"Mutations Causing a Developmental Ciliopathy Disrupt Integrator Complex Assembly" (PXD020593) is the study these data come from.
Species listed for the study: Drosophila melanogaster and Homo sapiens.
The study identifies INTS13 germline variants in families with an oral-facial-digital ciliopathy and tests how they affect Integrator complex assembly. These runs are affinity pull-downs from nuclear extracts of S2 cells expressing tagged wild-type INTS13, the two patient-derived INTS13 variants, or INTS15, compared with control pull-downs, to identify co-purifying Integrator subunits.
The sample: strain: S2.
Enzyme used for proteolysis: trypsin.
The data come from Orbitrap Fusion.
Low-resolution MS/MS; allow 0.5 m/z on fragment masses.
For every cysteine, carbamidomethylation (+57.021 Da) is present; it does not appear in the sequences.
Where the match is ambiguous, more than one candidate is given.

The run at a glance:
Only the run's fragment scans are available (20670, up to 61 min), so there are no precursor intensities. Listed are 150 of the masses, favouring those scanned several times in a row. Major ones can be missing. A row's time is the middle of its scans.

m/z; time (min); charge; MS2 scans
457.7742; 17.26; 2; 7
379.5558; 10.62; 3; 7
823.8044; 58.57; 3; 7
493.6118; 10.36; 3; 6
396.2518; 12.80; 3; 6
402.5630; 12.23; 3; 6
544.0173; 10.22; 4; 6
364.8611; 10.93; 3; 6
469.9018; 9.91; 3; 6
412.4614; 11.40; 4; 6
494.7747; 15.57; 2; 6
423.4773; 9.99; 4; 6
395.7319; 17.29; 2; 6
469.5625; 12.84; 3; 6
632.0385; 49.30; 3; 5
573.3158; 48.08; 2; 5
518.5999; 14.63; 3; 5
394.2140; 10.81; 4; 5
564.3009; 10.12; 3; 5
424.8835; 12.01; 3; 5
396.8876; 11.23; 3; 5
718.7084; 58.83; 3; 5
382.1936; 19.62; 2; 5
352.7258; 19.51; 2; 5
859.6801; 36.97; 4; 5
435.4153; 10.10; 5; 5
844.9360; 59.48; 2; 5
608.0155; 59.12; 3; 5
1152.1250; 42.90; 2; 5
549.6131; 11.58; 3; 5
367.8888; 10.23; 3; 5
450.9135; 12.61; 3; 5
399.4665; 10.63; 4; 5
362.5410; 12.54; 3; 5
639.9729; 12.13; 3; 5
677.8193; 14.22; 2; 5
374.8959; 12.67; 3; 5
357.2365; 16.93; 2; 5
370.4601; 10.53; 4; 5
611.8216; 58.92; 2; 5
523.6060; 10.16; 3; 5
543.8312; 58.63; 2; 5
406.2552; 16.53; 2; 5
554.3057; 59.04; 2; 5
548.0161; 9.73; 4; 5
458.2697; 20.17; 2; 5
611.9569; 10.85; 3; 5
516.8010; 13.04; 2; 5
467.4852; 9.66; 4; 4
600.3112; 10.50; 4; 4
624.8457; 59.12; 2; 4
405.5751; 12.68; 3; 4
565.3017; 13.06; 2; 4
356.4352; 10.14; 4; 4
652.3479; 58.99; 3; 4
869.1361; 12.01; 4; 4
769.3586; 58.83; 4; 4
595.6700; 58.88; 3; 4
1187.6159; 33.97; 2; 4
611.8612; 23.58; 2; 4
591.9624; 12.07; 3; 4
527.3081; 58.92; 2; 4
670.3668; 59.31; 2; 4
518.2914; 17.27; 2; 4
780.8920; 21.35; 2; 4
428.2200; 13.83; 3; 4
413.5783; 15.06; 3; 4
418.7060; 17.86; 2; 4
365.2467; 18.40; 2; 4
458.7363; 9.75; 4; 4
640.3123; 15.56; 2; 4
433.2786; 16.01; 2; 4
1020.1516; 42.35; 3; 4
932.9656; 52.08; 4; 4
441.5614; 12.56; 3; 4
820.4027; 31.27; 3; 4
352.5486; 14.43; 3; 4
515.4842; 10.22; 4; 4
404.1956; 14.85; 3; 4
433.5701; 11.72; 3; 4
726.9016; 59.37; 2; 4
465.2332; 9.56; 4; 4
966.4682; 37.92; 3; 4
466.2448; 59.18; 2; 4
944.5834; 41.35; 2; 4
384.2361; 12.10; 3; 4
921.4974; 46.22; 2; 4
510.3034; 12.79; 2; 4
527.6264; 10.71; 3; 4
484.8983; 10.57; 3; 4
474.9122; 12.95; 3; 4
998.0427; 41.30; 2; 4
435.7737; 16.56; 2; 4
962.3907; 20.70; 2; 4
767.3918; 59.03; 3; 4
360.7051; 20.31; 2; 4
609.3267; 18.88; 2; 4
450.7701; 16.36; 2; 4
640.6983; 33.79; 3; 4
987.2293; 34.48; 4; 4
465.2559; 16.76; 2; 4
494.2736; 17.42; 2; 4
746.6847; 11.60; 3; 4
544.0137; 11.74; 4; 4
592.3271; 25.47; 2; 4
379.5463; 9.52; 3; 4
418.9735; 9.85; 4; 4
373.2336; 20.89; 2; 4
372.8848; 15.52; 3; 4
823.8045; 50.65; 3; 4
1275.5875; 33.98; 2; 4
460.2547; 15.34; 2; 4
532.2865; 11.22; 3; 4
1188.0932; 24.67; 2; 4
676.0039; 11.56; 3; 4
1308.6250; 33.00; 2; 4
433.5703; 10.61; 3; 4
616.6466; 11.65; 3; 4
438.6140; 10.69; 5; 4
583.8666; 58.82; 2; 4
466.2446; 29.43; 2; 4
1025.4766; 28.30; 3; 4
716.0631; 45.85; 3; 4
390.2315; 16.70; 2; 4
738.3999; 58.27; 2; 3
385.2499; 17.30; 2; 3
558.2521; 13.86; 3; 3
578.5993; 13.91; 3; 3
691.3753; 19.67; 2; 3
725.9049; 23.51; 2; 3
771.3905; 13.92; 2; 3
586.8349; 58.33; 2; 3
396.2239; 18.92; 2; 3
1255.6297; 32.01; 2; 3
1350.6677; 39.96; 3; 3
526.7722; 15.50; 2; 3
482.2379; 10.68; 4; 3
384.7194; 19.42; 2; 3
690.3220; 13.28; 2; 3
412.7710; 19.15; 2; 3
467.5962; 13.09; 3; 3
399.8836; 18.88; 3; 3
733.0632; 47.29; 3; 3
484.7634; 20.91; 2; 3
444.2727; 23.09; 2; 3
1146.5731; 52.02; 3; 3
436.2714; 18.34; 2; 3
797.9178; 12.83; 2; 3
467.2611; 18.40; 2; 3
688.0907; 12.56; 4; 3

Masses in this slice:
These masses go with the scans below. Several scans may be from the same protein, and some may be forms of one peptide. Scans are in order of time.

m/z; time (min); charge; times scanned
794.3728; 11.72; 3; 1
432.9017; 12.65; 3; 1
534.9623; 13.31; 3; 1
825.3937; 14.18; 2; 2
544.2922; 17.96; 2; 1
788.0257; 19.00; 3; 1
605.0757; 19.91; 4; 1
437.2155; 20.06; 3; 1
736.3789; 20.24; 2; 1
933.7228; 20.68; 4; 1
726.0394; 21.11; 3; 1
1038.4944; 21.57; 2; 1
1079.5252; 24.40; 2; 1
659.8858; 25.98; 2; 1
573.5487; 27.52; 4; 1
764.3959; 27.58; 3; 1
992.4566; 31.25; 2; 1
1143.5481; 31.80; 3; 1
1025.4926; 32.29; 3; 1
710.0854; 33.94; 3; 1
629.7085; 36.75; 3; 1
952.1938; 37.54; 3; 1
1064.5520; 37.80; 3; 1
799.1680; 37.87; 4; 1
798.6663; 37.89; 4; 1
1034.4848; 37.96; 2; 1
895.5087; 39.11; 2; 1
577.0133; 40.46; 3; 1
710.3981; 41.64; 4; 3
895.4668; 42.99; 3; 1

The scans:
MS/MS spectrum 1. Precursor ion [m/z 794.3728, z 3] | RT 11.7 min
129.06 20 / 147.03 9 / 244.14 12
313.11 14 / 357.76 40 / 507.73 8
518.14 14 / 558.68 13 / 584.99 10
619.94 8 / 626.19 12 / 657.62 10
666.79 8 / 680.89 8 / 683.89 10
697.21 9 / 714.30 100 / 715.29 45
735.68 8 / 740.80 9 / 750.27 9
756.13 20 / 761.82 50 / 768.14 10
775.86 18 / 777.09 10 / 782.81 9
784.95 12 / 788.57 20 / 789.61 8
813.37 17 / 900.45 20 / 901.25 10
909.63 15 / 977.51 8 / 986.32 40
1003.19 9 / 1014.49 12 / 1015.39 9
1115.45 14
Interpreted peaks:
| m/z | ion |
|---|---|
| 147.03 | y1 |
| 518.14 | y4 |
| 714.30 | y6 |
| 357.76 | y6++ |
| 813.37 | y7 |
| 900.45 | y8 |
| 1014.49 | y9 |
| 507.73 | y9++ |
| 1115.45 | y10 |
| 680.89 | y13++ |
| 986.32 | y20++ |
| 657.62 | y20+++ |
| 244.14 | b2 |
| 784.95 | b16++ |
| 129.06 | y1-H2O |
| 313.11 | b3-H3PO4 |
| 735.68 | b16-H3PO4++ |
| 775.86 | b16-H2O++ |
| 584.99 | b13-H3PO4++ or y11-H2O++ |
| 761.82 | precursor-H3PO4+++ |
| 788.57 | precursor-H2O+++ |
| 715.29 | y6 isotope |
| 1015.39 | y9 isotope |
Proposed peptides:
#1 KDS[+79.9663]PGPGNSTSSATNSVPVKNEK 65%
#2 KDSPGPGNS[+79.9663]TSSATNSVPVKNEK 10%
#3 KDSPGPGNSTS[+79.9663]SATNSVPVKNEK 5%
#4 KDSPGPGNSTSS[+79.9663]ATNSVPVKNEK 5%
These differ only in where the modification sits.

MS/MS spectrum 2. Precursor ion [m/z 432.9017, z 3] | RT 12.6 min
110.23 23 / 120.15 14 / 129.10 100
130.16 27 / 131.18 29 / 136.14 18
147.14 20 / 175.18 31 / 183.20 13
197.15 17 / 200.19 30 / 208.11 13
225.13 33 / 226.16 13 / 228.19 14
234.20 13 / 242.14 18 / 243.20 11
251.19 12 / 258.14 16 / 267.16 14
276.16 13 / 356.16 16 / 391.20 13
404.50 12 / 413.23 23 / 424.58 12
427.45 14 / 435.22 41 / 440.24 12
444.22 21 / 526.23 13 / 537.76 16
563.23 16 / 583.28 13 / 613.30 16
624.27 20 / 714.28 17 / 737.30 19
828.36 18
Interpreted peaks:
| m/z | ion |
|---|---|
| 147.14 | y1 |
| 276.16 | y2 |
| 413.23 | y3 |
| 526.23 | y4 |
| 613.30 | y5 |
| 714.28 | y6 |
| 828.36 | y7 |
| 242.14 | b2 |
| 356.16 | b3 |
| 583.28 | b5 |
| 129.10 | y1-H2O |
| 258.14 | y2-H2O |
| 225.13 | b2-NH3 |
Proposed peptides:
#1 LQNLNTSLHEK 99%

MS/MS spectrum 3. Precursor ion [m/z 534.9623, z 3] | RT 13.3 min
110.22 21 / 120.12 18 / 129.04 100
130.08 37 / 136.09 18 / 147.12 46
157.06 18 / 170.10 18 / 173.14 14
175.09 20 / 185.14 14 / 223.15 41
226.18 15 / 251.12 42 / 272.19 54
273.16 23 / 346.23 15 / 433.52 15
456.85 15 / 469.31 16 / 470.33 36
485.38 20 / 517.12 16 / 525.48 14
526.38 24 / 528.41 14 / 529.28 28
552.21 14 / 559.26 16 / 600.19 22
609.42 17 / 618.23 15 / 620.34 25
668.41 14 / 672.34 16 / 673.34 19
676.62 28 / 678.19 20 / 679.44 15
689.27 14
Interpreted peaks:
| m/z | ion |
|---|---|
| 147.12 | y1 |
| 559.26 | y5 |
| 526.38 | y9++ |
| 620.34 | y11++ |
| 251.12 | b2 |
| 552.21 | b5 |
| 672.34 | b12++ |
| 129.04 | y1-H2O |
| 679.44 | y6-NH3 |
| 346.23 | b3-H2O |
| 223.15 | a2 |
| 529.28 | precursor-H2O+++ |
Proposed peptides:
#1 HLITSLQNHNGQLK 99%

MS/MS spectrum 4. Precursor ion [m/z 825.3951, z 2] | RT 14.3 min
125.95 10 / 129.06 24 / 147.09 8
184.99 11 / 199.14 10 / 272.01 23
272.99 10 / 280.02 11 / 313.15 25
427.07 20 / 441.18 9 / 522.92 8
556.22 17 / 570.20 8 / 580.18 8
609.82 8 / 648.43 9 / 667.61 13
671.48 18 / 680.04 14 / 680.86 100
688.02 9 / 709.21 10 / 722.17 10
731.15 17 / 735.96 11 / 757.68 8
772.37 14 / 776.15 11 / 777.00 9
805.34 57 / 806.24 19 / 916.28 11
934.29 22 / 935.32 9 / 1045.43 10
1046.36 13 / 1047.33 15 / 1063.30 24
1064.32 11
Interpreted peaks:
| m/z | ion |
|---|---|
| 147.09 | y1 |
| 805.34 | y9 |
| 934.29 | y10 |
| 1063.30 | y11 |
| 680.86 | y14++ |
| 731.15 | y15++ |
| 129.06 | y1-H2O |
| 916.28 | y10-H2O |
| 1045.43 | y11-H2O |
| 1046.36 | y11-NH3 |
| 272.01 | b3-H2O or y3-NH3 |
| 806.24 | y9 isotope |
| 935.32 | y10 isotope |
| 1064.32 | y11 isotope |
Proposed peptides:
#1 STTPSIEEPSSSSAAAK 90%

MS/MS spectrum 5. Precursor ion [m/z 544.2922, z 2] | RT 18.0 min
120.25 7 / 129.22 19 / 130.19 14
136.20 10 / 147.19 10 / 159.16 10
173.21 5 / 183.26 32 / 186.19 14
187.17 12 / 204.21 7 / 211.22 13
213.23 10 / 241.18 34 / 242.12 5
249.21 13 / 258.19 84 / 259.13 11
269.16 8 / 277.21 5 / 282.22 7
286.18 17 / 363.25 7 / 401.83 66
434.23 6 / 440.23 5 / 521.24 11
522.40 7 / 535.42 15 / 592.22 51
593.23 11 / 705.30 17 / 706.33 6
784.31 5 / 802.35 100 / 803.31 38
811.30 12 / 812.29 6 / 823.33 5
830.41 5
Interpreted peaks:
| m/z | ion |
|---|---|
| 147.19 | y1 |
| 363.25 | y3 |
| 434.23 | y4 |
| 521.24 | y5 |
| 592.22 | y6 |
| 705.30 | y7 |
| 802.35 | y8 |
| 401.83 | y8++ |
| 286.18 | b2 |
| 258.19 | a2 |
| 535.42 | precursor-H2O++ |
| 593.23 | y6 isotope |
| 706.33 | y7 isotope |
| 803.31 | y8 isotope |
Proposed peptides:
#1 WVPIASASEK 99%

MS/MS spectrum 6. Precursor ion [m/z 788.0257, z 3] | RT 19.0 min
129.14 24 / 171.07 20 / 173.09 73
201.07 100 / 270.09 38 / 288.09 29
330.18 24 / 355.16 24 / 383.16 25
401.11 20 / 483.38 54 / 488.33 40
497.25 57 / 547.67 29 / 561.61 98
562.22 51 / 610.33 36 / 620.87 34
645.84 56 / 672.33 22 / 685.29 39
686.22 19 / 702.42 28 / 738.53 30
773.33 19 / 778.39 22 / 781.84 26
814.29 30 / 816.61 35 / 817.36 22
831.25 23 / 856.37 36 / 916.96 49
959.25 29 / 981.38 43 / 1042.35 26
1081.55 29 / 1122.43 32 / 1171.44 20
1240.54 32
Interpreted peaks:
| m/z | ion |
|---|---|
| 685.29 | y6 |
| 814.29 | y7 |
| 1042.35 | y9 |
| 1171.44 | y10 |
| 672.33 | y12++ |
| 773.33 | y14++ |
| 816.61 | y15++ |
| 916.96 | y17++ |
| 981.38 | y18++ |
| 1081.55 | y20++ |
| 201.07 | b2 |
| 288.09 | b3 |
| 401.11 | b4 |
| 817.36 | b8 |
| 330.18 | y3-NH3 |
| 270.09 | b3-H2O |
| 383.16 | b4-H2O |
| 173.09 | a2 |
| 702.42 | a7 |
| 686.22 | y6 isotope |
Proposed peptides:
#1 AESLEAESTTATEDLENSHATR 99%

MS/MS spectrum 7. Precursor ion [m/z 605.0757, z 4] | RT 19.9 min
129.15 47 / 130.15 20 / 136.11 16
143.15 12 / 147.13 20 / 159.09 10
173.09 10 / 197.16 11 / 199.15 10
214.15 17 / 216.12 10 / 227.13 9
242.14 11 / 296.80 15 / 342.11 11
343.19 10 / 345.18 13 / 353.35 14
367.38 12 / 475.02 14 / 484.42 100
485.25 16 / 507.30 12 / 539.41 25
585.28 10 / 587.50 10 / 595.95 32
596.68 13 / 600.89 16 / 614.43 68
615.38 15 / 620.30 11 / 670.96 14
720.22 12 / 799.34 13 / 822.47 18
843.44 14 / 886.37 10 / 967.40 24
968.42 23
Interpreted peaks:
| m/z | ion |
|---|---|
| 147.13 | y1 |
| 585.28 | y5 |
| 886.37 | y7 |
| 614.43 | y10++ |
| 670.96 | y11++ |
| 799.34 | y13++ |
| 242.14 | b2 |
| 507.30 | b4 |
| 620.30 | b5 |
| 367.38 | b6++ |
| 475.02 | b8++ |
| 539.41 | b9++ |
| 595.95 | b10++ |
| 129.15 | y1-H2O |
| 214.15 | a2 |
| 600.89 | precursor-H2O++++ |
| 159.09 | W immonium |
Proposed peptides:
#1 LKQHLLSQELPEDWDKNPVK 99%

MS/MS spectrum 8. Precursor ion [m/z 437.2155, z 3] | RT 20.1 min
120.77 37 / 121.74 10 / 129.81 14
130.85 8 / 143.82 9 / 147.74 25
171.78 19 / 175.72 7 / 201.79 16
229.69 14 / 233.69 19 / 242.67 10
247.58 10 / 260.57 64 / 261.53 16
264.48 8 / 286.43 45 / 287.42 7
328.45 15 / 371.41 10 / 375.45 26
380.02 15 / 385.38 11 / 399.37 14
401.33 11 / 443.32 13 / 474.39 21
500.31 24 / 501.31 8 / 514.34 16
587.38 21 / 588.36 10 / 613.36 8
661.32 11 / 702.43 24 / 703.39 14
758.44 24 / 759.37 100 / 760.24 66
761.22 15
Interpreted peaks:
| m/z | ion |
|---|---|
| 399.37 | y3 |
| 514.34 | y4 |
| 661.32 | y5 |
| 758.44 | y6 |
| 380.02 | y6++ |
Proposed peptides:
#1 FLQYPFDSHR 90%

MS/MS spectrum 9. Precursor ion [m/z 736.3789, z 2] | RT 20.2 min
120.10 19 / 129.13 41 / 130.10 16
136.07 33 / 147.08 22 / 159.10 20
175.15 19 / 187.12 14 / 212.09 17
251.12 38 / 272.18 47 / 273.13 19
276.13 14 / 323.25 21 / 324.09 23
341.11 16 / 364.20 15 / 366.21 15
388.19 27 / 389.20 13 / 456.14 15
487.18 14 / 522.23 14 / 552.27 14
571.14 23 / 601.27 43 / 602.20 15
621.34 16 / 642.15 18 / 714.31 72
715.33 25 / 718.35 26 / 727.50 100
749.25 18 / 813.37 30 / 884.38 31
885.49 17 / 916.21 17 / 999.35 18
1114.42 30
Interpreted peaks:
| m/z | ion |
|---|---|
| 175.15 | y1 |
| 388.19 | y3 |
| 487.18 | y4 |
| 601.27 | y5 |
| 714.31 | y6 |
| 813.37 | y7 |
| 884.38 | y8 |
| 999.35 | y9 |
| 1114.42 | y10 |
| 212.09 | b2-H2O |
| 341.11 | b3-NH3 |
| 456.14 | b4-NH3 |
| 571.14 | b5-NH3 |
| 642.15 | b6-NH3 |
| 727.50 | precursor-H2O++ |
| 602.20 | y5 isotope |
| 715.33 | y6 isotope |
| 885.49 | y8 isotope |
Proposed peptides:
#1 QTQDDAVLNVVNR 99%

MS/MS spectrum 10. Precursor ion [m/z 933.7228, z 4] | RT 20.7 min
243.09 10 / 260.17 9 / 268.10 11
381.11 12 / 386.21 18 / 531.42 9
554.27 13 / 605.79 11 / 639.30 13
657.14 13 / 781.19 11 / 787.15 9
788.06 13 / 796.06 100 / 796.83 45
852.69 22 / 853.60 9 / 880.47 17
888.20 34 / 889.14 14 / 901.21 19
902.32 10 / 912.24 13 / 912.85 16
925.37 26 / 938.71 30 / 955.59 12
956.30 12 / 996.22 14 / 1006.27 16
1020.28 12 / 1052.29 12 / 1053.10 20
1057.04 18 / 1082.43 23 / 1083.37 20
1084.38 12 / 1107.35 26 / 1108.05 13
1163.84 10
Interpreted peaks:
| m/z | ion |
|---|---|
| 260.17 | y2 |
| 1082.43 | y10 |
| 605.79 | y11++ |
| 796.06 | y15++ |
| 888.20 | y17++ |
| 1052.29 | y20++ |
| 1020.28 | y28+++ |
| 788.06 | b9 |
| 901.21 | b10 |
| 243.09 | y2-NH3 |
| 657.14 | b8-NH3 |
| 902.32 | b10 isotope |
| 1083.37 | y10 isotope |
Proposed peptides:
#1 SGSGN[+0.9840]GNVNINQTQQQNNTAIPAVIKPQGGDRPDIK 35%
#2 SGSGNGNVNINQTQQQNN[+0.9840]TAIPAVIKPQGGDRPDIK 30%
#3 SGSGNGNVNINQTQQQN[+0.9840]NTAIPAVIKPQGGDRPDIK 5%
#4 anything else 30%
These differ only in where the modification sits.

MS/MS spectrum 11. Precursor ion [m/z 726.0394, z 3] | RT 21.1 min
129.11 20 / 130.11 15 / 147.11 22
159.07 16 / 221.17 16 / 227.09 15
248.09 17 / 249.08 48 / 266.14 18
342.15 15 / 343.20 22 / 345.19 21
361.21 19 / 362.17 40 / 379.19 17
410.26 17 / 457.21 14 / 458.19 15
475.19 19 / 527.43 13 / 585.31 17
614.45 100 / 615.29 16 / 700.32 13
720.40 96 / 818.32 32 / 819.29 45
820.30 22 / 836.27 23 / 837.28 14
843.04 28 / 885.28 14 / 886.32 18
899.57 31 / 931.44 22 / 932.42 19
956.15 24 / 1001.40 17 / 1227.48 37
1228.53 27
Compared with scan 7, this peptide measures about 241.18 Da lighter. Recurring here: that scan's y1, y5, y7 and y10++. Moved by the same mass: scan 7's b4 to 266.14 (b2 here), b5 to 379.19 (b3 here).
Interpreted peaks:
| m/z | ion |
|---|---|
| 147.11 | y1 |
| 343.20 | y3 |
| 457.21 | y4 |
| 585.31 | y5 |
| 700.32 | y6 |
| 886.32 | y7 |
| 1001.40 | y8 |
| 1227.48 | y10 |
| 614.45 | y10++ |
| 843.04 | y14++ |
| 899.57 | y15++ |
| 956.15 | y16++ |
| 266.14 | b2 |
| 379.19 | b3 |
| 836.27 | b7 |
| 129.11 | y1-H2O |
| 248.09 | b2-H2O |
| 249.08 | b2-NH3 |
| 361.21 | b3-H2O |
| 362.17 | b3-NH3 |
| 818.32 | b7-H2O |
| 819.29 | b7-NH3 |
| 931.44 | b8-H2O |
| 475.19 | b4-NH3 or b8++ |
| 720.40 | precursor-H2O+++ |
| 159.07 | W immonium |
| 820.30 | b7-NH3 isotope |
| 837.28 | b7 isotope |
| 1228.53 | y10 isotope |
Proposed peptides:
#1 QHLLSQELPEDWDKNPVK 99%

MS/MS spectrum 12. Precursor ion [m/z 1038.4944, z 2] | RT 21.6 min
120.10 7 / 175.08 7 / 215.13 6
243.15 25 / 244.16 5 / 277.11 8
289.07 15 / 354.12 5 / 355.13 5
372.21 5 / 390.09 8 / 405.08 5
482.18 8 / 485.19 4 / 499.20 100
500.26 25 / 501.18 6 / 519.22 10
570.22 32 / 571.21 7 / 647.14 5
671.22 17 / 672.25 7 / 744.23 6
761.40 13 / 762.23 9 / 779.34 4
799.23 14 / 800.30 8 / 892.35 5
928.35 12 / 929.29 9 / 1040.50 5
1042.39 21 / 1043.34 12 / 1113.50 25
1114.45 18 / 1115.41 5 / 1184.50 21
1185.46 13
Interpreted peaks:
| m/z | ion |
|---|---|
| 175.08 | y1 |
| 289.07 | y2 |
| 499.20 | y4 |
| 570.22 | y5 |
| 671.22 | y6 |
| 799.23 | y7 |
| 928.35 | y8 |
| 1042.39 | y9 |
| 1113.50 | y10 |
| 1184.50 | y11 |
| 779.34 | y14++ |
| 243.15 | b2 |
| 390.09 | b3 |
| 519.22 | b4 |
| 647.14 | b5 |
| 761.40 | b6 |
| 892.35 | b7 |
| 482.18 | y4-NH3 |
| 372.21 | b3-H2O |
| 744.23 | b6-NH3 |
| 215.13 | a2 |
| 120.10 | F immonium |
| 500.26 | y4 isotope |
| 571.21 | y5 isotope |
| 672.25 | y6 isotope |
| 800.30 | y7 isotope |
| 929.29 | y8 isotope |
| 1043.34 | y9 isotope |
| 1114.45 | y10 isotope |
| 1185.46 | y11 isotope |
Proposed peptides:
#1 IEFEQNMAANEQTAPINR 99%

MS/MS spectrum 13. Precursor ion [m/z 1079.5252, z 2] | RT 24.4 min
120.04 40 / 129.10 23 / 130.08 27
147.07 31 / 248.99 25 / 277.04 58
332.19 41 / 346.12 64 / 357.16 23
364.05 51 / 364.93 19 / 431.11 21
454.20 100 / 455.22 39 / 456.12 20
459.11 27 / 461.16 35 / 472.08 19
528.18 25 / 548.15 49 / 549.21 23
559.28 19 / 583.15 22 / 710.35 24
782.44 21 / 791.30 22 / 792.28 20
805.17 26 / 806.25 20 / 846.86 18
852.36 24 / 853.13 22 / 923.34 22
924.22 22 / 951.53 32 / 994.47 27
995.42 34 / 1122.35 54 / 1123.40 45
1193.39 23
Interpreted peaks:
| m/z | ion |
|---|---|
| 147.07 | y1 |
| 357.16 | y3 |
| 454.20 | y4 |
| 710.35 | y7 |
| 852.36 | y9 |
| 923.34 | y10 |
| 994.47 | y11 |
| 129.10 | y1-H2O |
| 130.08 | y1-NH3 |
| 924.22 | a10 |
| 455.22 | y4 isotope |
Proposed peptides:
#1 SADDATGSSCLVAAAAAGQPPIK 90%

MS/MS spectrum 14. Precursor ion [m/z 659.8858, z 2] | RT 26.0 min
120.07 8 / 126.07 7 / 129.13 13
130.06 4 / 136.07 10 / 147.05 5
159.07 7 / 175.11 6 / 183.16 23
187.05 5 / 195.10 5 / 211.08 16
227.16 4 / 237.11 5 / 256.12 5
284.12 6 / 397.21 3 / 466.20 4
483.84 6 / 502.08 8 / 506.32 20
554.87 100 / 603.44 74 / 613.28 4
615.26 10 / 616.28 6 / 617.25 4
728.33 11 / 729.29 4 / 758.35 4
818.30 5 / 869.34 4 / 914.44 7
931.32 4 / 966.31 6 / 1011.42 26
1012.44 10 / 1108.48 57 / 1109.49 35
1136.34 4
Interpreted peaks:
| m/z | ion |
|---|---|
| 175.11 | y1 |
| 502.08 | y4 |
| 615.26 | y5 |
| 728.33 | y6 |
| 914.44 | y7 |
| 1011.42 | y8 |
| 506.32 | y8++ |
| 1108.48 | y9 |
| 554.87 | y9++ |
| 603.44 | y10++ |
| 211.08 | b2 |
| 183.16 | a2 |
| 159.07 | W immonium |
| 729.29 | y6 isotope |
| 1012.44 | y8 isotope |
| 1109.49 | y9 isotope |
Proposed peptides:
#1 IPPPWLIAQQR 99%

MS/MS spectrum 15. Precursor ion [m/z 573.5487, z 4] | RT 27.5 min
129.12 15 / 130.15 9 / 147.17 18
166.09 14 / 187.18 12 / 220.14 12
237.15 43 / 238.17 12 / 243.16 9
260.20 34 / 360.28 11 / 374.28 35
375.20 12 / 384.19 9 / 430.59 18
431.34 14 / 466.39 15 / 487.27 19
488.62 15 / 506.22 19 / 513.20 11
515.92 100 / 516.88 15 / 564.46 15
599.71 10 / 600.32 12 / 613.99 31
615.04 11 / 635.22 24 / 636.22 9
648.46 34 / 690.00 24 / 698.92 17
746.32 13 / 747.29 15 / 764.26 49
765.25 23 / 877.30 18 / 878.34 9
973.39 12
Interpreted peaks:
| m/z | ion |
|---|---|
| 147.17 | y1 |
| 260.20 | y2 |
| 375.20 | y3 |
| 506.22 | y4 |
| 635.22 | y5 |
| 764.26 | y6 |
| 877.30 | y7 |
| 237.15 | b2 |
| 384.19 | b3 |
| 513.20 | b4 |
| 747.29 | b6 |
| 374.28 | b6++ |
| 430.59 | b7++ |
| 973.39 | b8 |
| 487.27 | b8++ |
| 515.92 | b9++ |
| 564.46 | b10++ |
| 613.99 | b11++ |
| 129.12 | y1-H2O |
| 243.16 | y2-NH3 |
| 746.32 | y6-H2O |
| 648.46 | b12-H2O++ |
| 698.92 | b13-H2O++ |
| 636.22 | y5 isotope |
| 765.25 | y6 isotope |
| 878.34 | y7 isotope |
Proposed peptides:
#1 VHFEPHLIGPVSTLEEMDIK 99%

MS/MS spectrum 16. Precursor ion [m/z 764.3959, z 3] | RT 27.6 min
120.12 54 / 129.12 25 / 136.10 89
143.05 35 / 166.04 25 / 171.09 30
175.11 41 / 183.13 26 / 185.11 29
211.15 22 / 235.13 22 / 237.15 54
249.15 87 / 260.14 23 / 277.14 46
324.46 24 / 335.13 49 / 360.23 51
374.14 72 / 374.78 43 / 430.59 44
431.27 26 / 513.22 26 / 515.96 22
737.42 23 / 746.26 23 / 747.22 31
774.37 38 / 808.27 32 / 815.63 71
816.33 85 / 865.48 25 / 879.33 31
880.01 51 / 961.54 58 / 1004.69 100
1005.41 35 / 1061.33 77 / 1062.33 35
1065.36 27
The same neutral mass as scan 15, at another charge and at about the same time. Shared peaks include scan 15's b2, b4, b6, b6++, b7++, b9++ and y2.
Interpreted peaks:
| m/z | ion |
|---|---|
| 260.14 | y2 |
| 1065.36 | y9 |
| 237.15 | b2 |
| 513.22 | b4 |
| 747.22 | b6 |
| 374.14 | b6++ |
| 430.59 | b7++ |
| 515.96 | b9++ |
| 129.12 | y1-H2O |
| 746.26 | y6-H2O |
| 120.12 | F immonium |
Proposed peptides:
#1 VHFEPHLIGPVSTLEEMDIK 90%

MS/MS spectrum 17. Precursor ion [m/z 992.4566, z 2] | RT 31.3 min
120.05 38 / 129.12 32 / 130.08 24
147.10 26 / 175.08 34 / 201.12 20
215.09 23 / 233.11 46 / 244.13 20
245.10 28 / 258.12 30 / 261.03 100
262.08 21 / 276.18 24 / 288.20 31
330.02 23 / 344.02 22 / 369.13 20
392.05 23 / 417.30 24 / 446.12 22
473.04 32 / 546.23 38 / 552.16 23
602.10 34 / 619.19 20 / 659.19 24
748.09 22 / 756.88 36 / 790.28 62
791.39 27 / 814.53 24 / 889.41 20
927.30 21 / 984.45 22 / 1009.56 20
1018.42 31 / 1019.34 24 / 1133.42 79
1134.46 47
Interpreted peaks:
| m/z | ion |
|---|---|
| 175.08 | y1 |
| 288.20 | y2 |
| 417.30 | y3 |
| 546.23 | y4 |
| 659.19 | y5 |
| 790.28 | y6 |
| 889.41 | y7 |
| 1018.42 | y8 |
| 1133.42 | y9 |
| 927.30 | y16++ |
| 261.03 | b2 |
| 392.05 | b3 |
| 619.19 | b6-H2O |
| 233.11 | a2 |
| 791.39 | y6 isotope |
| 1019.34 | y8 isotope |
| 1134.46 | y9 isotope |
Proposed peptides:
#1 MEMSGTTIDEVMIEEIR 99%

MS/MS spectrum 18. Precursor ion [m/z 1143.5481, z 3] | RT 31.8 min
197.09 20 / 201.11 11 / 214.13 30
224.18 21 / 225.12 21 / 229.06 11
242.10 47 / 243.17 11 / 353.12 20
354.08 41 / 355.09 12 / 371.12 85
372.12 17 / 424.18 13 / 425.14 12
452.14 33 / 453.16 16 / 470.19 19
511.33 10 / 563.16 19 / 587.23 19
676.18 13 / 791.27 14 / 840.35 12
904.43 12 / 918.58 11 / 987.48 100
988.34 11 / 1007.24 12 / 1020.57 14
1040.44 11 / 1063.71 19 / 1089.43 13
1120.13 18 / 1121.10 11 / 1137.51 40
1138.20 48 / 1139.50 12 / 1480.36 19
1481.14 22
Interpreted peaks:
| m/z | ion |
|---|---|
| 563.16 | y5 |
| 676.18 | y6 |
| 1480.36 | y25++ |
| 987.48 | y25+++ |
| 242.10 | b2 |
| 371.12 | b3 |
| 470.19 | b4 |
| 225.12 | b2-NH3 |
| 353.12 | b3-H2O |
| 354.08 | b3-NH3 |
| 452.14 | b4-H2O |
| 214.13 | a2 |
| 1137.51 | precursor-H2O+++ |
| 355.09 | b3-NH3 isotope |
| 372.12 | b3 isotope |
Proposed peptides:
#1 QLEVPGEEEEIVEEVREEEQMQIIGETEK 60%
#2 anything else 40%

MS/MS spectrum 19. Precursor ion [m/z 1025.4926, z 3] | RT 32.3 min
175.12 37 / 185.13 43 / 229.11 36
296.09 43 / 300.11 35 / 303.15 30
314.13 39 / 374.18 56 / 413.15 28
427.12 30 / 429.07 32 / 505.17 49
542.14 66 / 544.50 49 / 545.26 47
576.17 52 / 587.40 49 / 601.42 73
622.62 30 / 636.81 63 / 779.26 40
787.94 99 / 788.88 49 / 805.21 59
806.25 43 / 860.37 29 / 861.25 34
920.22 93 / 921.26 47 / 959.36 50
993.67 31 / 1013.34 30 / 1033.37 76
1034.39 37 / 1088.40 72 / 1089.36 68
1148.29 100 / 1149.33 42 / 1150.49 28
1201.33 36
Interpreted peaks:
| m/z | ion |
|---|---|
| 175.12 | y1 |
| 303.15 | y2 |
| 374.18 | y3 |
| 505.17 | y4 |
| 576.17 | y5 |
| 805.21 | y7 |
| 920.22 | y8 |
| 1033.37 | y9 |
| 1148.29 | y10 |
| 787.94 | y14++ |
| 993.67 | y18++ |
| 860.37 | b8 |
| 959.36 | b9 |
| 1088.40 | b10 |
| 601.42 | b11++ |
| 636.81 | b12++ |
| 1013.34 | b19-NH3++ |
| 921.26 | y8 isotope |
| 1034.39 | y9 isotope |
| 1149.33 | y10 isotope |
Proposed peptides:
#1 STTDREGIVELALDPSELDLDNDAMAQR 99%

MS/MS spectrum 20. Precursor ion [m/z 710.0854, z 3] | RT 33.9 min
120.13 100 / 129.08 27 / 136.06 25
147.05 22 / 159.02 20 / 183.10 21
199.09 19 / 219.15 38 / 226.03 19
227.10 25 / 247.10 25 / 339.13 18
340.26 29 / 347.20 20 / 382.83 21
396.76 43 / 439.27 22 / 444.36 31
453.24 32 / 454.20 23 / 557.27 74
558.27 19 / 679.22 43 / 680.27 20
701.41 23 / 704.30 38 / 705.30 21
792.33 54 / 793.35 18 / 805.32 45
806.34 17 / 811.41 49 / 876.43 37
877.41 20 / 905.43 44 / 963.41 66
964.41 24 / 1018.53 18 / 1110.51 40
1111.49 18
Interpreted peaks:
| m/z | ion |
|---|---|
| 147.05 | y1 |
| 347.20 | y3 |
| 557.27 | y5 |
| 704.30 | y6 |
| 805.32 | y7 |
| 876.43 | y8 |
| 963.41 | y9 |
| 1110.51 | y10 |
| 339.13 | b3 |
| 679.22 | b6 |
| 340.26 | b6++ |
| 792.33 | b7 |
| 396.76 | b7++ |
| 905.43 | b8 |
| 453.24 | b8++ |
| 1018.53 | b9 |
| 129.08 | y1-H2O |
| 183.10 | a2 |
| 120.13 | F immonium |
| 558.27 | y5 isotope |
| 680.27 | b6 isotope |
| 705.30 | y6 isotope |
| 793.35 | b7 isotope |
| 806.34 | y7 isotope |
| 877.41 | y8 isotope |
| 964.41 | y9 isotope |
| 1111.49 | y10 isotope |
Proposed peptides:
#1 LPKDPQILLFSATFPLTVK 99%

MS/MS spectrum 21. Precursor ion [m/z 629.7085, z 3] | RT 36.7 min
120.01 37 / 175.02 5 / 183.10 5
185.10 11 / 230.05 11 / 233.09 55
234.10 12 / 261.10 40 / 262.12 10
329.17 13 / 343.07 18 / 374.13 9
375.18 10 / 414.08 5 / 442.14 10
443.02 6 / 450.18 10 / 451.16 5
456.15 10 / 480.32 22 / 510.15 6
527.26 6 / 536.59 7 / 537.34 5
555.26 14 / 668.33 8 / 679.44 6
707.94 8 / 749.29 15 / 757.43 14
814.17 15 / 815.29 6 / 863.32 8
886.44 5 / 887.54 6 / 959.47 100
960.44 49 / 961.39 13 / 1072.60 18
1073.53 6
Interpreted peaks:
| m/z | ion |
|---|---|
| 175.02 | y1 |
| 450.18 | y3 |
| 749.29 | y6 |
| 375.18 | y6++ |
| 959.47 | y8 |
| 480.32 | y8++ |
| 1072.60 | y9 |
| 707.94 | y12++ |
| 757.43 | y13++ |
| 814.17 | y14++ |
| 887.54 | y15++ |
| 261.10 | b2 |
| 374.13 | b3 |
| 233.09 | a2 |
| 120.01 | F immonium |
| 960.44 | y8 isotope |
| 1073.53 | y9 isotope |
Proposed peptides:
#1 IFLVDNLLPIAIDKFR 99%

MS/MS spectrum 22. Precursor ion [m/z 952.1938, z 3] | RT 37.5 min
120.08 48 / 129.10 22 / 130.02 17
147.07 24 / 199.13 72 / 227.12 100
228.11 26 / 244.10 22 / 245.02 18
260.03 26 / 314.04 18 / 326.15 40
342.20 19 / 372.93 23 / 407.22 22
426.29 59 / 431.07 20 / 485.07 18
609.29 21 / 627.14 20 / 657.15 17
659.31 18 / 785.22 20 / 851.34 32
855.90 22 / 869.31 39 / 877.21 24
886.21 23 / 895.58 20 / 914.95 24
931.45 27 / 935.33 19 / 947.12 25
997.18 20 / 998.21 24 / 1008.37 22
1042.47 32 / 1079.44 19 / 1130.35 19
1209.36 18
Interpreted peaks:
| m/z | ion |
|---|---|
| 147.07 | y1 |
| 260.03 | y2 |
| 372.93 | y3 |
| 609.29 | y5 |
| 227.12 | b2 |
| 326.15 | b3 |
| 342.20 | b6++ |
| 869.31 | b8 |
| 129.10 | y1-H2O |
| 851.34 | b8-H2O |
| 199.13 | a2 |
| 120.08 | F immonium |
Proposed peptides:
#1 ILVLDEADKLLSLDFQGM[+15.9949]LDHVILK 90%

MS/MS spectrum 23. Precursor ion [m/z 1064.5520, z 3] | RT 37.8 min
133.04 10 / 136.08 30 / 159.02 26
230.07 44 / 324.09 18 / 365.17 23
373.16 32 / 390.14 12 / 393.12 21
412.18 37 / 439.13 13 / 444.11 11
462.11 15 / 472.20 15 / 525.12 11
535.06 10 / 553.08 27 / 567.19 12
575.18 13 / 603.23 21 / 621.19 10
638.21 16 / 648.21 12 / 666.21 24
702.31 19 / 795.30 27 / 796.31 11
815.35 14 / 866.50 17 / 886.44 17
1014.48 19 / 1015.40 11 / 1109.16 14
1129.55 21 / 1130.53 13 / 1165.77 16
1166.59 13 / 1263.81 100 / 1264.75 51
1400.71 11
Interpreted peaks:
| m/z | ion |
|---|---|
| 373.16 | y3 |
| 472.20 | y4 |
| 603.23 | y5 |
| 702.31 | y6 |
| 815.35 | y7 |
| 886.44 | y8 |
| 1014.48 | y9 |
| 866.50 | y15++ |
| 1109.16 | y19++ |
| 1165.77 | y20++ |
| 1263.81 | y22++ |
| 1400.71 | y24++ |
| 159.02 | b2 |
| 230.07 | b3 |
| 393.12 | b4 |
| 553.08 | b5 |
| 666.21 | b6 |
| 535.06 | b5-H2O |
| 648.21 | b6-H2O |
| 525.12 | a5 |
| 638.21 | a6 |
| 136.08 | Y immonium |
| 1015.40 | y9 isotope |
Proposed peptides:
#1 TGAYCIPVLEQIDPTKDYIQALVMVPTR 99%

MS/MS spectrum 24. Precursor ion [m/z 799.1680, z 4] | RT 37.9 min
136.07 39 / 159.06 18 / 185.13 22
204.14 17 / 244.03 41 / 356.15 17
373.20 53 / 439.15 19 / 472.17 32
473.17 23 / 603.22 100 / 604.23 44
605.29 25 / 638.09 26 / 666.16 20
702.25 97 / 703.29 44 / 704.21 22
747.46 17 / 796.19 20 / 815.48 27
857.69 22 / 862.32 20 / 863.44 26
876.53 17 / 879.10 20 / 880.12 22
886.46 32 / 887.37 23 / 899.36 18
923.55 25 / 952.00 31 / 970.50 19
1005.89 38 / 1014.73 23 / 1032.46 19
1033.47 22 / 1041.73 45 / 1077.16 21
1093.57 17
Interpreted peaks:
| m/z | ion |
|---|---|
| 373.20 | y3 |
| 472.17 | y4 |
| 603.22 | y5 |
| 702.25 | y6 |
| 815.48 | y7 |
| 886.46 | y8 |
| 1014.73 | y9 |
| 159.06 | b2 |
| 666.16 | b6 |
| 862.32 | b8 |
| 1033.47 | b18++ |
| 356.15 | y3-NH3 |
| 136.07 | Y immonium |
| 604.23 | y5 isotope |
| 703.29 | y6 isotope |
| 887.37 | y8 isotope |
Proposed peptides:
#1 TGAYCIPVLEQIDPTKDYIQALVMVPTR selected as M+2 98%

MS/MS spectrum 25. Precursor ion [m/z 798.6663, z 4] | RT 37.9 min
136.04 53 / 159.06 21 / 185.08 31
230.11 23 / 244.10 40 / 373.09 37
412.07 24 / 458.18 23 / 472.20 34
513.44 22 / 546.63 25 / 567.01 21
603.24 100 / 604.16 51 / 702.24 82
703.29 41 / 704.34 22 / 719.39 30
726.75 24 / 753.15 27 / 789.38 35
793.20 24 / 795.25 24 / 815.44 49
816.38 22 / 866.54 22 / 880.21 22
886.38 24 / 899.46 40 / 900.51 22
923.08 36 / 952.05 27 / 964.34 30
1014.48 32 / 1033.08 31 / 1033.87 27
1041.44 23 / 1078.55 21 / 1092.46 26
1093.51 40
Same neutral mass as scan 23, in a different charge state and at about the same time. Recurring here: scan 23's y3, y4, y5, y6, y7, y8, y9 and y15++.
Interpreted peaks:
| m/z | ion |
|---|---|
| 373.09 | y3 |
| 472.20 | y4 |
| 603.24 | y5 |
| 702.24 | y6 |
| 815.44 | y7 |
| 886.38 | y8 |
| 1014.48 | y9 |
| 866.54 | y15++ |
| 159.06 | b2 |
| 230.11 | b3 |
| 1033.08 | b18++ |
| 136.04 | Y immonium |
| 604.16 | y5 isotope |
| 703.29 | y6 isotope |
| 816.38 | y7 isotope |
Proposed peptides:
#1 TGAYCIPVLEQIDPTKDYIQALVMVPTR 90%

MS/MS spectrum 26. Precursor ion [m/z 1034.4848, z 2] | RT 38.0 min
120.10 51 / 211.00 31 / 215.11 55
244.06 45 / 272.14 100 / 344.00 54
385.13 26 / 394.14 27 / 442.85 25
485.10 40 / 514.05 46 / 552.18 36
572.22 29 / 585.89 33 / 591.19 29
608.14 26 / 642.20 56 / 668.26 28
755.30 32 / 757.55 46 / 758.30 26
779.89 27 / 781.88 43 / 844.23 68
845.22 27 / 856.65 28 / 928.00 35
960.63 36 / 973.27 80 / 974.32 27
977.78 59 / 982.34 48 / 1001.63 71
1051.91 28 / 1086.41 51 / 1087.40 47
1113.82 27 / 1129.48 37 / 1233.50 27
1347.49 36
Interpreted peaks:
| m/z | ion |
|---|---|
| 272.14 | y2 |
| 385.13 | y3 |
| 514.05 | y4 |
| 642.20 | y5 |
| 757.55 | y6 |
| 844.23 | y7 |
| 973.27 | y8 |
| 1086.41 | y9 |
| 1233.50 | y10 |
| 1347.49 | y11 |
| 215.11 | b2 |
| 442.85 | b4 |
| 982.34 | b8 |
| 608.14 | y10-H2O++ |
| 572.22 | b5-H2O |
| 120.10 | F immonium |
| 845.22 | y7 isotope |
| 974.32 | y8 isotope |
Proposed peptides:
#1 VDLDFMNFLESDQELPR 99%

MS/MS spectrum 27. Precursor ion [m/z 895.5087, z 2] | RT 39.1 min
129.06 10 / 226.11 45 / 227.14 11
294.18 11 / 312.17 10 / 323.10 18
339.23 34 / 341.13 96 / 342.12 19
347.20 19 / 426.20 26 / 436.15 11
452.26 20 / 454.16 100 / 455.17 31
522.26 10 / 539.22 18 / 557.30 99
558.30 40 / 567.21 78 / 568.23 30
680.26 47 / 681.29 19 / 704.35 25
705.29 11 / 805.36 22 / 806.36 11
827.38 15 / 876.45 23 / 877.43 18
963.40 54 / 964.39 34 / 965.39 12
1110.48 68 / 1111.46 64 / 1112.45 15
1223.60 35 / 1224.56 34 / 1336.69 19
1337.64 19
Against scan 20, this peptide measures about 338.23 Da lighter. Shared peaks include scan 20's y3, y5, y6, y7, y8, y9 and y10. Shifted by that mass: scan 20's b6 to 341.13 (b3 here), b7 to 454.16 (b4 here), b8 to 567.21 (b5 here), b9 to 680.26 (b6 here).
Interpreted peaks:
| m/z | ion |
|---|---|
| 347.20 | y3 |
| 557.30 | y5 |
| 704.35 | y6 |
| 805.36 | y7 |
| 876.45 | y8 |
| 963.40 | y9 |
| 1110.48 | y10 |
| 1223.60 | y11 |
| 1336.69 | y12 |
| 341.13 | b3 |
| 454.16 | b4 |
| 567.21 | b5 |
| 680.26 | b6 |
| 827.38 | b7 |
| 129.06 | y1-H2O |
| 323.10 | b3-H2O |
| 436.15 | b4-H2O |
| 426.20 | a4 |
| 539.22 | a5 or y5-H2O |
| 455.17 | b4 isotope |
| 558.30 | y5 isotope |
| 568.23 | b5 isotope |
| 681.29 | b6 isotope |
| 705.29 | y6 isotope |
| 806.36 | y7 isotope |
| 964.39 | y9 isotope |
| 1337.64 | y12 isotope |
Proposed peptides:
#1 DPQILLFSATFPLTVK 99%

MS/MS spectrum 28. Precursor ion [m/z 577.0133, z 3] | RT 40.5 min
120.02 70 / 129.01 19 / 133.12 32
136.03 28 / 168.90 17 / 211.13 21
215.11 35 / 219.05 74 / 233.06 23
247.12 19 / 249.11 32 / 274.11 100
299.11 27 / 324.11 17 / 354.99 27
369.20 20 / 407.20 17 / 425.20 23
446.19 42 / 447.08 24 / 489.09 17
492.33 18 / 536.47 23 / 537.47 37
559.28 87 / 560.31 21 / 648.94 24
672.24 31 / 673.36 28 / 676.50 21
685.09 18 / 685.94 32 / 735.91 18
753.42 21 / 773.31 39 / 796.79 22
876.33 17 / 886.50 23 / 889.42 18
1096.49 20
Interpreted peaks:
| m/z | ion |
|---|---|
| 274.11 | y2 |
| 446.19 | y4 |
| 559.28 | y5 |
| 672.24 | y6 |
| 773.31 | y7 |
| 886.50 | y8 |
| 1096.49 | y10 |
| 247.12 | b2 |
| 211.13 | b4++ |
| 219.05 | a2 |
| 120.02 | F immonium |
| 560.31 | y5 isotope |
Proposed peptides:
#1 FVSSVLPLITLIGDVR 99%

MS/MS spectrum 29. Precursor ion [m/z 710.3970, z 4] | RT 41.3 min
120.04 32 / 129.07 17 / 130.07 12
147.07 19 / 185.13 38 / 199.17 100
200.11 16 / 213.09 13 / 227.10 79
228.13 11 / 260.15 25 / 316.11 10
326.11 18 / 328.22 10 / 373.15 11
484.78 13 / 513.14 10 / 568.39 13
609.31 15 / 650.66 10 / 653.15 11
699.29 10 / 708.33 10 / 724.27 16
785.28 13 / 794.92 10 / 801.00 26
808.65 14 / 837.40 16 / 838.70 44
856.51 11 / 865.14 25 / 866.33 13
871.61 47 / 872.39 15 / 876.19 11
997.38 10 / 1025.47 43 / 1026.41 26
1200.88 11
Compared with scan 22, the neutral mass is about 16.00 Da lighter. Shared peaks include scan 22's b2, b3, y1, y2, y3 and y5.
Interpreted peaks:
| m/z | ion |
|---|---|
| 147.07 | y1 |
| 260.15 | y2 |
| 373.15 | y3 |
| 609.31 | y5 |
| 724.27 | y6 |
| 837.40 | y7 |
| 484.78 | y8++ |
| 1025.47 | y9 |
| 513.14 | y9++ |
| 708.33 | y12++ |
| 808.65 | y14++ |
| 865.14 | y15++ |
| 1200.88 | y21++ |
| 801.00 | y21+++ |
| 838.70 | y22+++ |
| 871.61 | y23+++ |
| 227.10 | b2 |
| 326.11 | b3 |
| 997.38 | b9 |
| 129.07 | y1-H2O |
| 699.29 | y12-H2O++ |
| 199.17 | a2 |
| 120.04 | F immonium |
| 1026.41 | y9 isotope |
Proposed peptides:
#1 ILVLDEADKLLSLDFQGMLDHVILK 99%

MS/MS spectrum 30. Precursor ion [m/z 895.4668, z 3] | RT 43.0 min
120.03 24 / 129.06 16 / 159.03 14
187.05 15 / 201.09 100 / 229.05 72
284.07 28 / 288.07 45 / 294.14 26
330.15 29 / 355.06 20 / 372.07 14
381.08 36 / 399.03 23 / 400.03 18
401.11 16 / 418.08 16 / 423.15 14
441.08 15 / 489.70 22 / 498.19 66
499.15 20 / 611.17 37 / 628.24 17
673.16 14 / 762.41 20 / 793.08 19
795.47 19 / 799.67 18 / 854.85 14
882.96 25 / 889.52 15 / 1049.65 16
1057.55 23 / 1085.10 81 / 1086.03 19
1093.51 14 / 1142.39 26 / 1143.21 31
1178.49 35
Interpreted peaks:
| m/z | ion |
|---|---|
| 294.14 | y2 |
| 441.08 | y3 |
| 498.19 | y4 |
| 611.17 | y5 |
| 795.47 | y7 |
| 1049.65 | y18++ |
| 1085.10 | y19++ |
| 1178.49 | y21++ |
| 229.05 | b2 |
| 330.15 | b3 |
| 129.06 | y1-H2O |
| 423.15 | y3-H2O |
| 882.96 | y15-H2O++ |
| 201.09 | a2 |
| 120.03 | F immonium |
| 499.15 | y4 isotope |
Proposed peptides:
#1 DLTSVADAEQFLKDNEIAIIGFFK 90%

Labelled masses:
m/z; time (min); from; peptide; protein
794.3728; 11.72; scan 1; KDS[+79.9663]PGPGNSTSSATNSVPVKNEK (site uncertain); Bre1
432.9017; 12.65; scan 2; LQNLNTSLHEK; Bre1
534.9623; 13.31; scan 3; HLITSLQNHNGQLK; Bre1
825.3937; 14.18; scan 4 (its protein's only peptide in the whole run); STTPSIEEPSSSSAAAK; mu2 (rests on one peptide)
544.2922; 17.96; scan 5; WVPIASASEK; BCL7-like
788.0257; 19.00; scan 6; AESLEAESTTATEDLENSHATR; exo84-RA
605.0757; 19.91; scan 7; LKQHLLSQELPEDWDKNPVK; Pdi
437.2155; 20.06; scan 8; FLQYPFDSHR; atms
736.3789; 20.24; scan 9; QTQDDAVLNVVNR; Bre1
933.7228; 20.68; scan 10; SGSGN[+0.9840]GNVNINQTQQQNNTAIPAVIKPQGGDRPDIK (only a guess); RanBPM, if the peptide is right
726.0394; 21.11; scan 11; QHLLSQELPEDWDKNPVK; Pdi
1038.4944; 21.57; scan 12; IEFEQNMAANEQTAPINR; Bre1
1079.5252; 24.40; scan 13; SADDATGSSCLVAAAAAGQPPIK; Bre1
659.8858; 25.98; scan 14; IPPPWLIAQQR; Sf3b2
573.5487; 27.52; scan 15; VHFEPHLIGPVSTLEEMDIK; Bre1
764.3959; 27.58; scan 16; VHFEPHLIGPVSTLEEMDIK; Bre1
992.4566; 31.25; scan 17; MEMSGTTIDEVMIEEIR; Bre1
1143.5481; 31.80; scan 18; QLEVPGEEEEIVEEVREEEQMQIIGETEK (uncertain); atms, if the peptide is right
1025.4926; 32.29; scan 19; STTDREGIVELALDPSELDLDNDAMAQR; Sf3b2
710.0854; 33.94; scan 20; LPKDPQILLFSATFPLTVK; me31B
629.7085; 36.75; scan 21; IFLVDNLLPIAIDKFR; exo84-RA
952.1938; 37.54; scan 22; ILVLDEADKLLSLDFQGM[+15.9949]LDHVILK; me31B
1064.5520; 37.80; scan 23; TGAYCIPVLEQIDPTKDYIQALVMVPTR; me31B
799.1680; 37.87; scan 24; TGAYCIPVLEQIDPTKDYIQALVMVPTR selected as M+2; me31B
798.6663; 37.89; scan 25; TGAYCIPVLEQIDPTKDYIQALVMVPTR; me31B
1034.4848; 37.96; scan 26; VDLDFMNFLESDQELPR; Snx1
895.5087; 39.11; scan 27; DPQILLFSATFPLTVK; me31B
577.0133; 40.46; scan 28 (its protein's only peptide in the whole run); FVSSVLPLITLIGDVR; Pop5 (rests on one peptide)
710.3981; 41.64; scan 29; ILVLDEADKLLSLDFQGMLDHVILK; me31B
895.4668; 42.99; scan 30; DLTSVADAEQFLKDNEIAIIGFFK; Pdi

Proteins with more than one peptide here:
- Scans 1, 2, 3, 9, 12, 13, 15, 16 and 17: 8 peptides of E3 ubiquitin-protein ligase Bre1 (Bre1, Q9VRP9). These scans cover residues 5-27, 29-48, 82-94, 237-247, 473-490, 494-507, 630-652 and 967-983 of its 1044 residues.
- Scans 6 and 21: 2 peptides of Exocyst complex component 8 (exo84-RA, H1UUJ5). These scans cover residues 101-122 and 621-636 of its 673 residues.
- Scans 7, 11 and 30: 3 peptides of Protein disulfide-isomerase (Pdi, P54399). These scans cover residues 139-162 and 351-370 of its 496 residues.
- Scans 14 and 19: 2 peptides of LD45152p (Sf3b2, Q9VQK7). These scans cover residues 478-488 and 671-698 of its 749 residues.
- Scans 20, 22, 23, 24, 25, 27 and 29: 4 peptides of ATP-dependent RNA helicase me31b (me31B, P23128). These scans cover residues 109-136 and 203-246 of its 459 residues.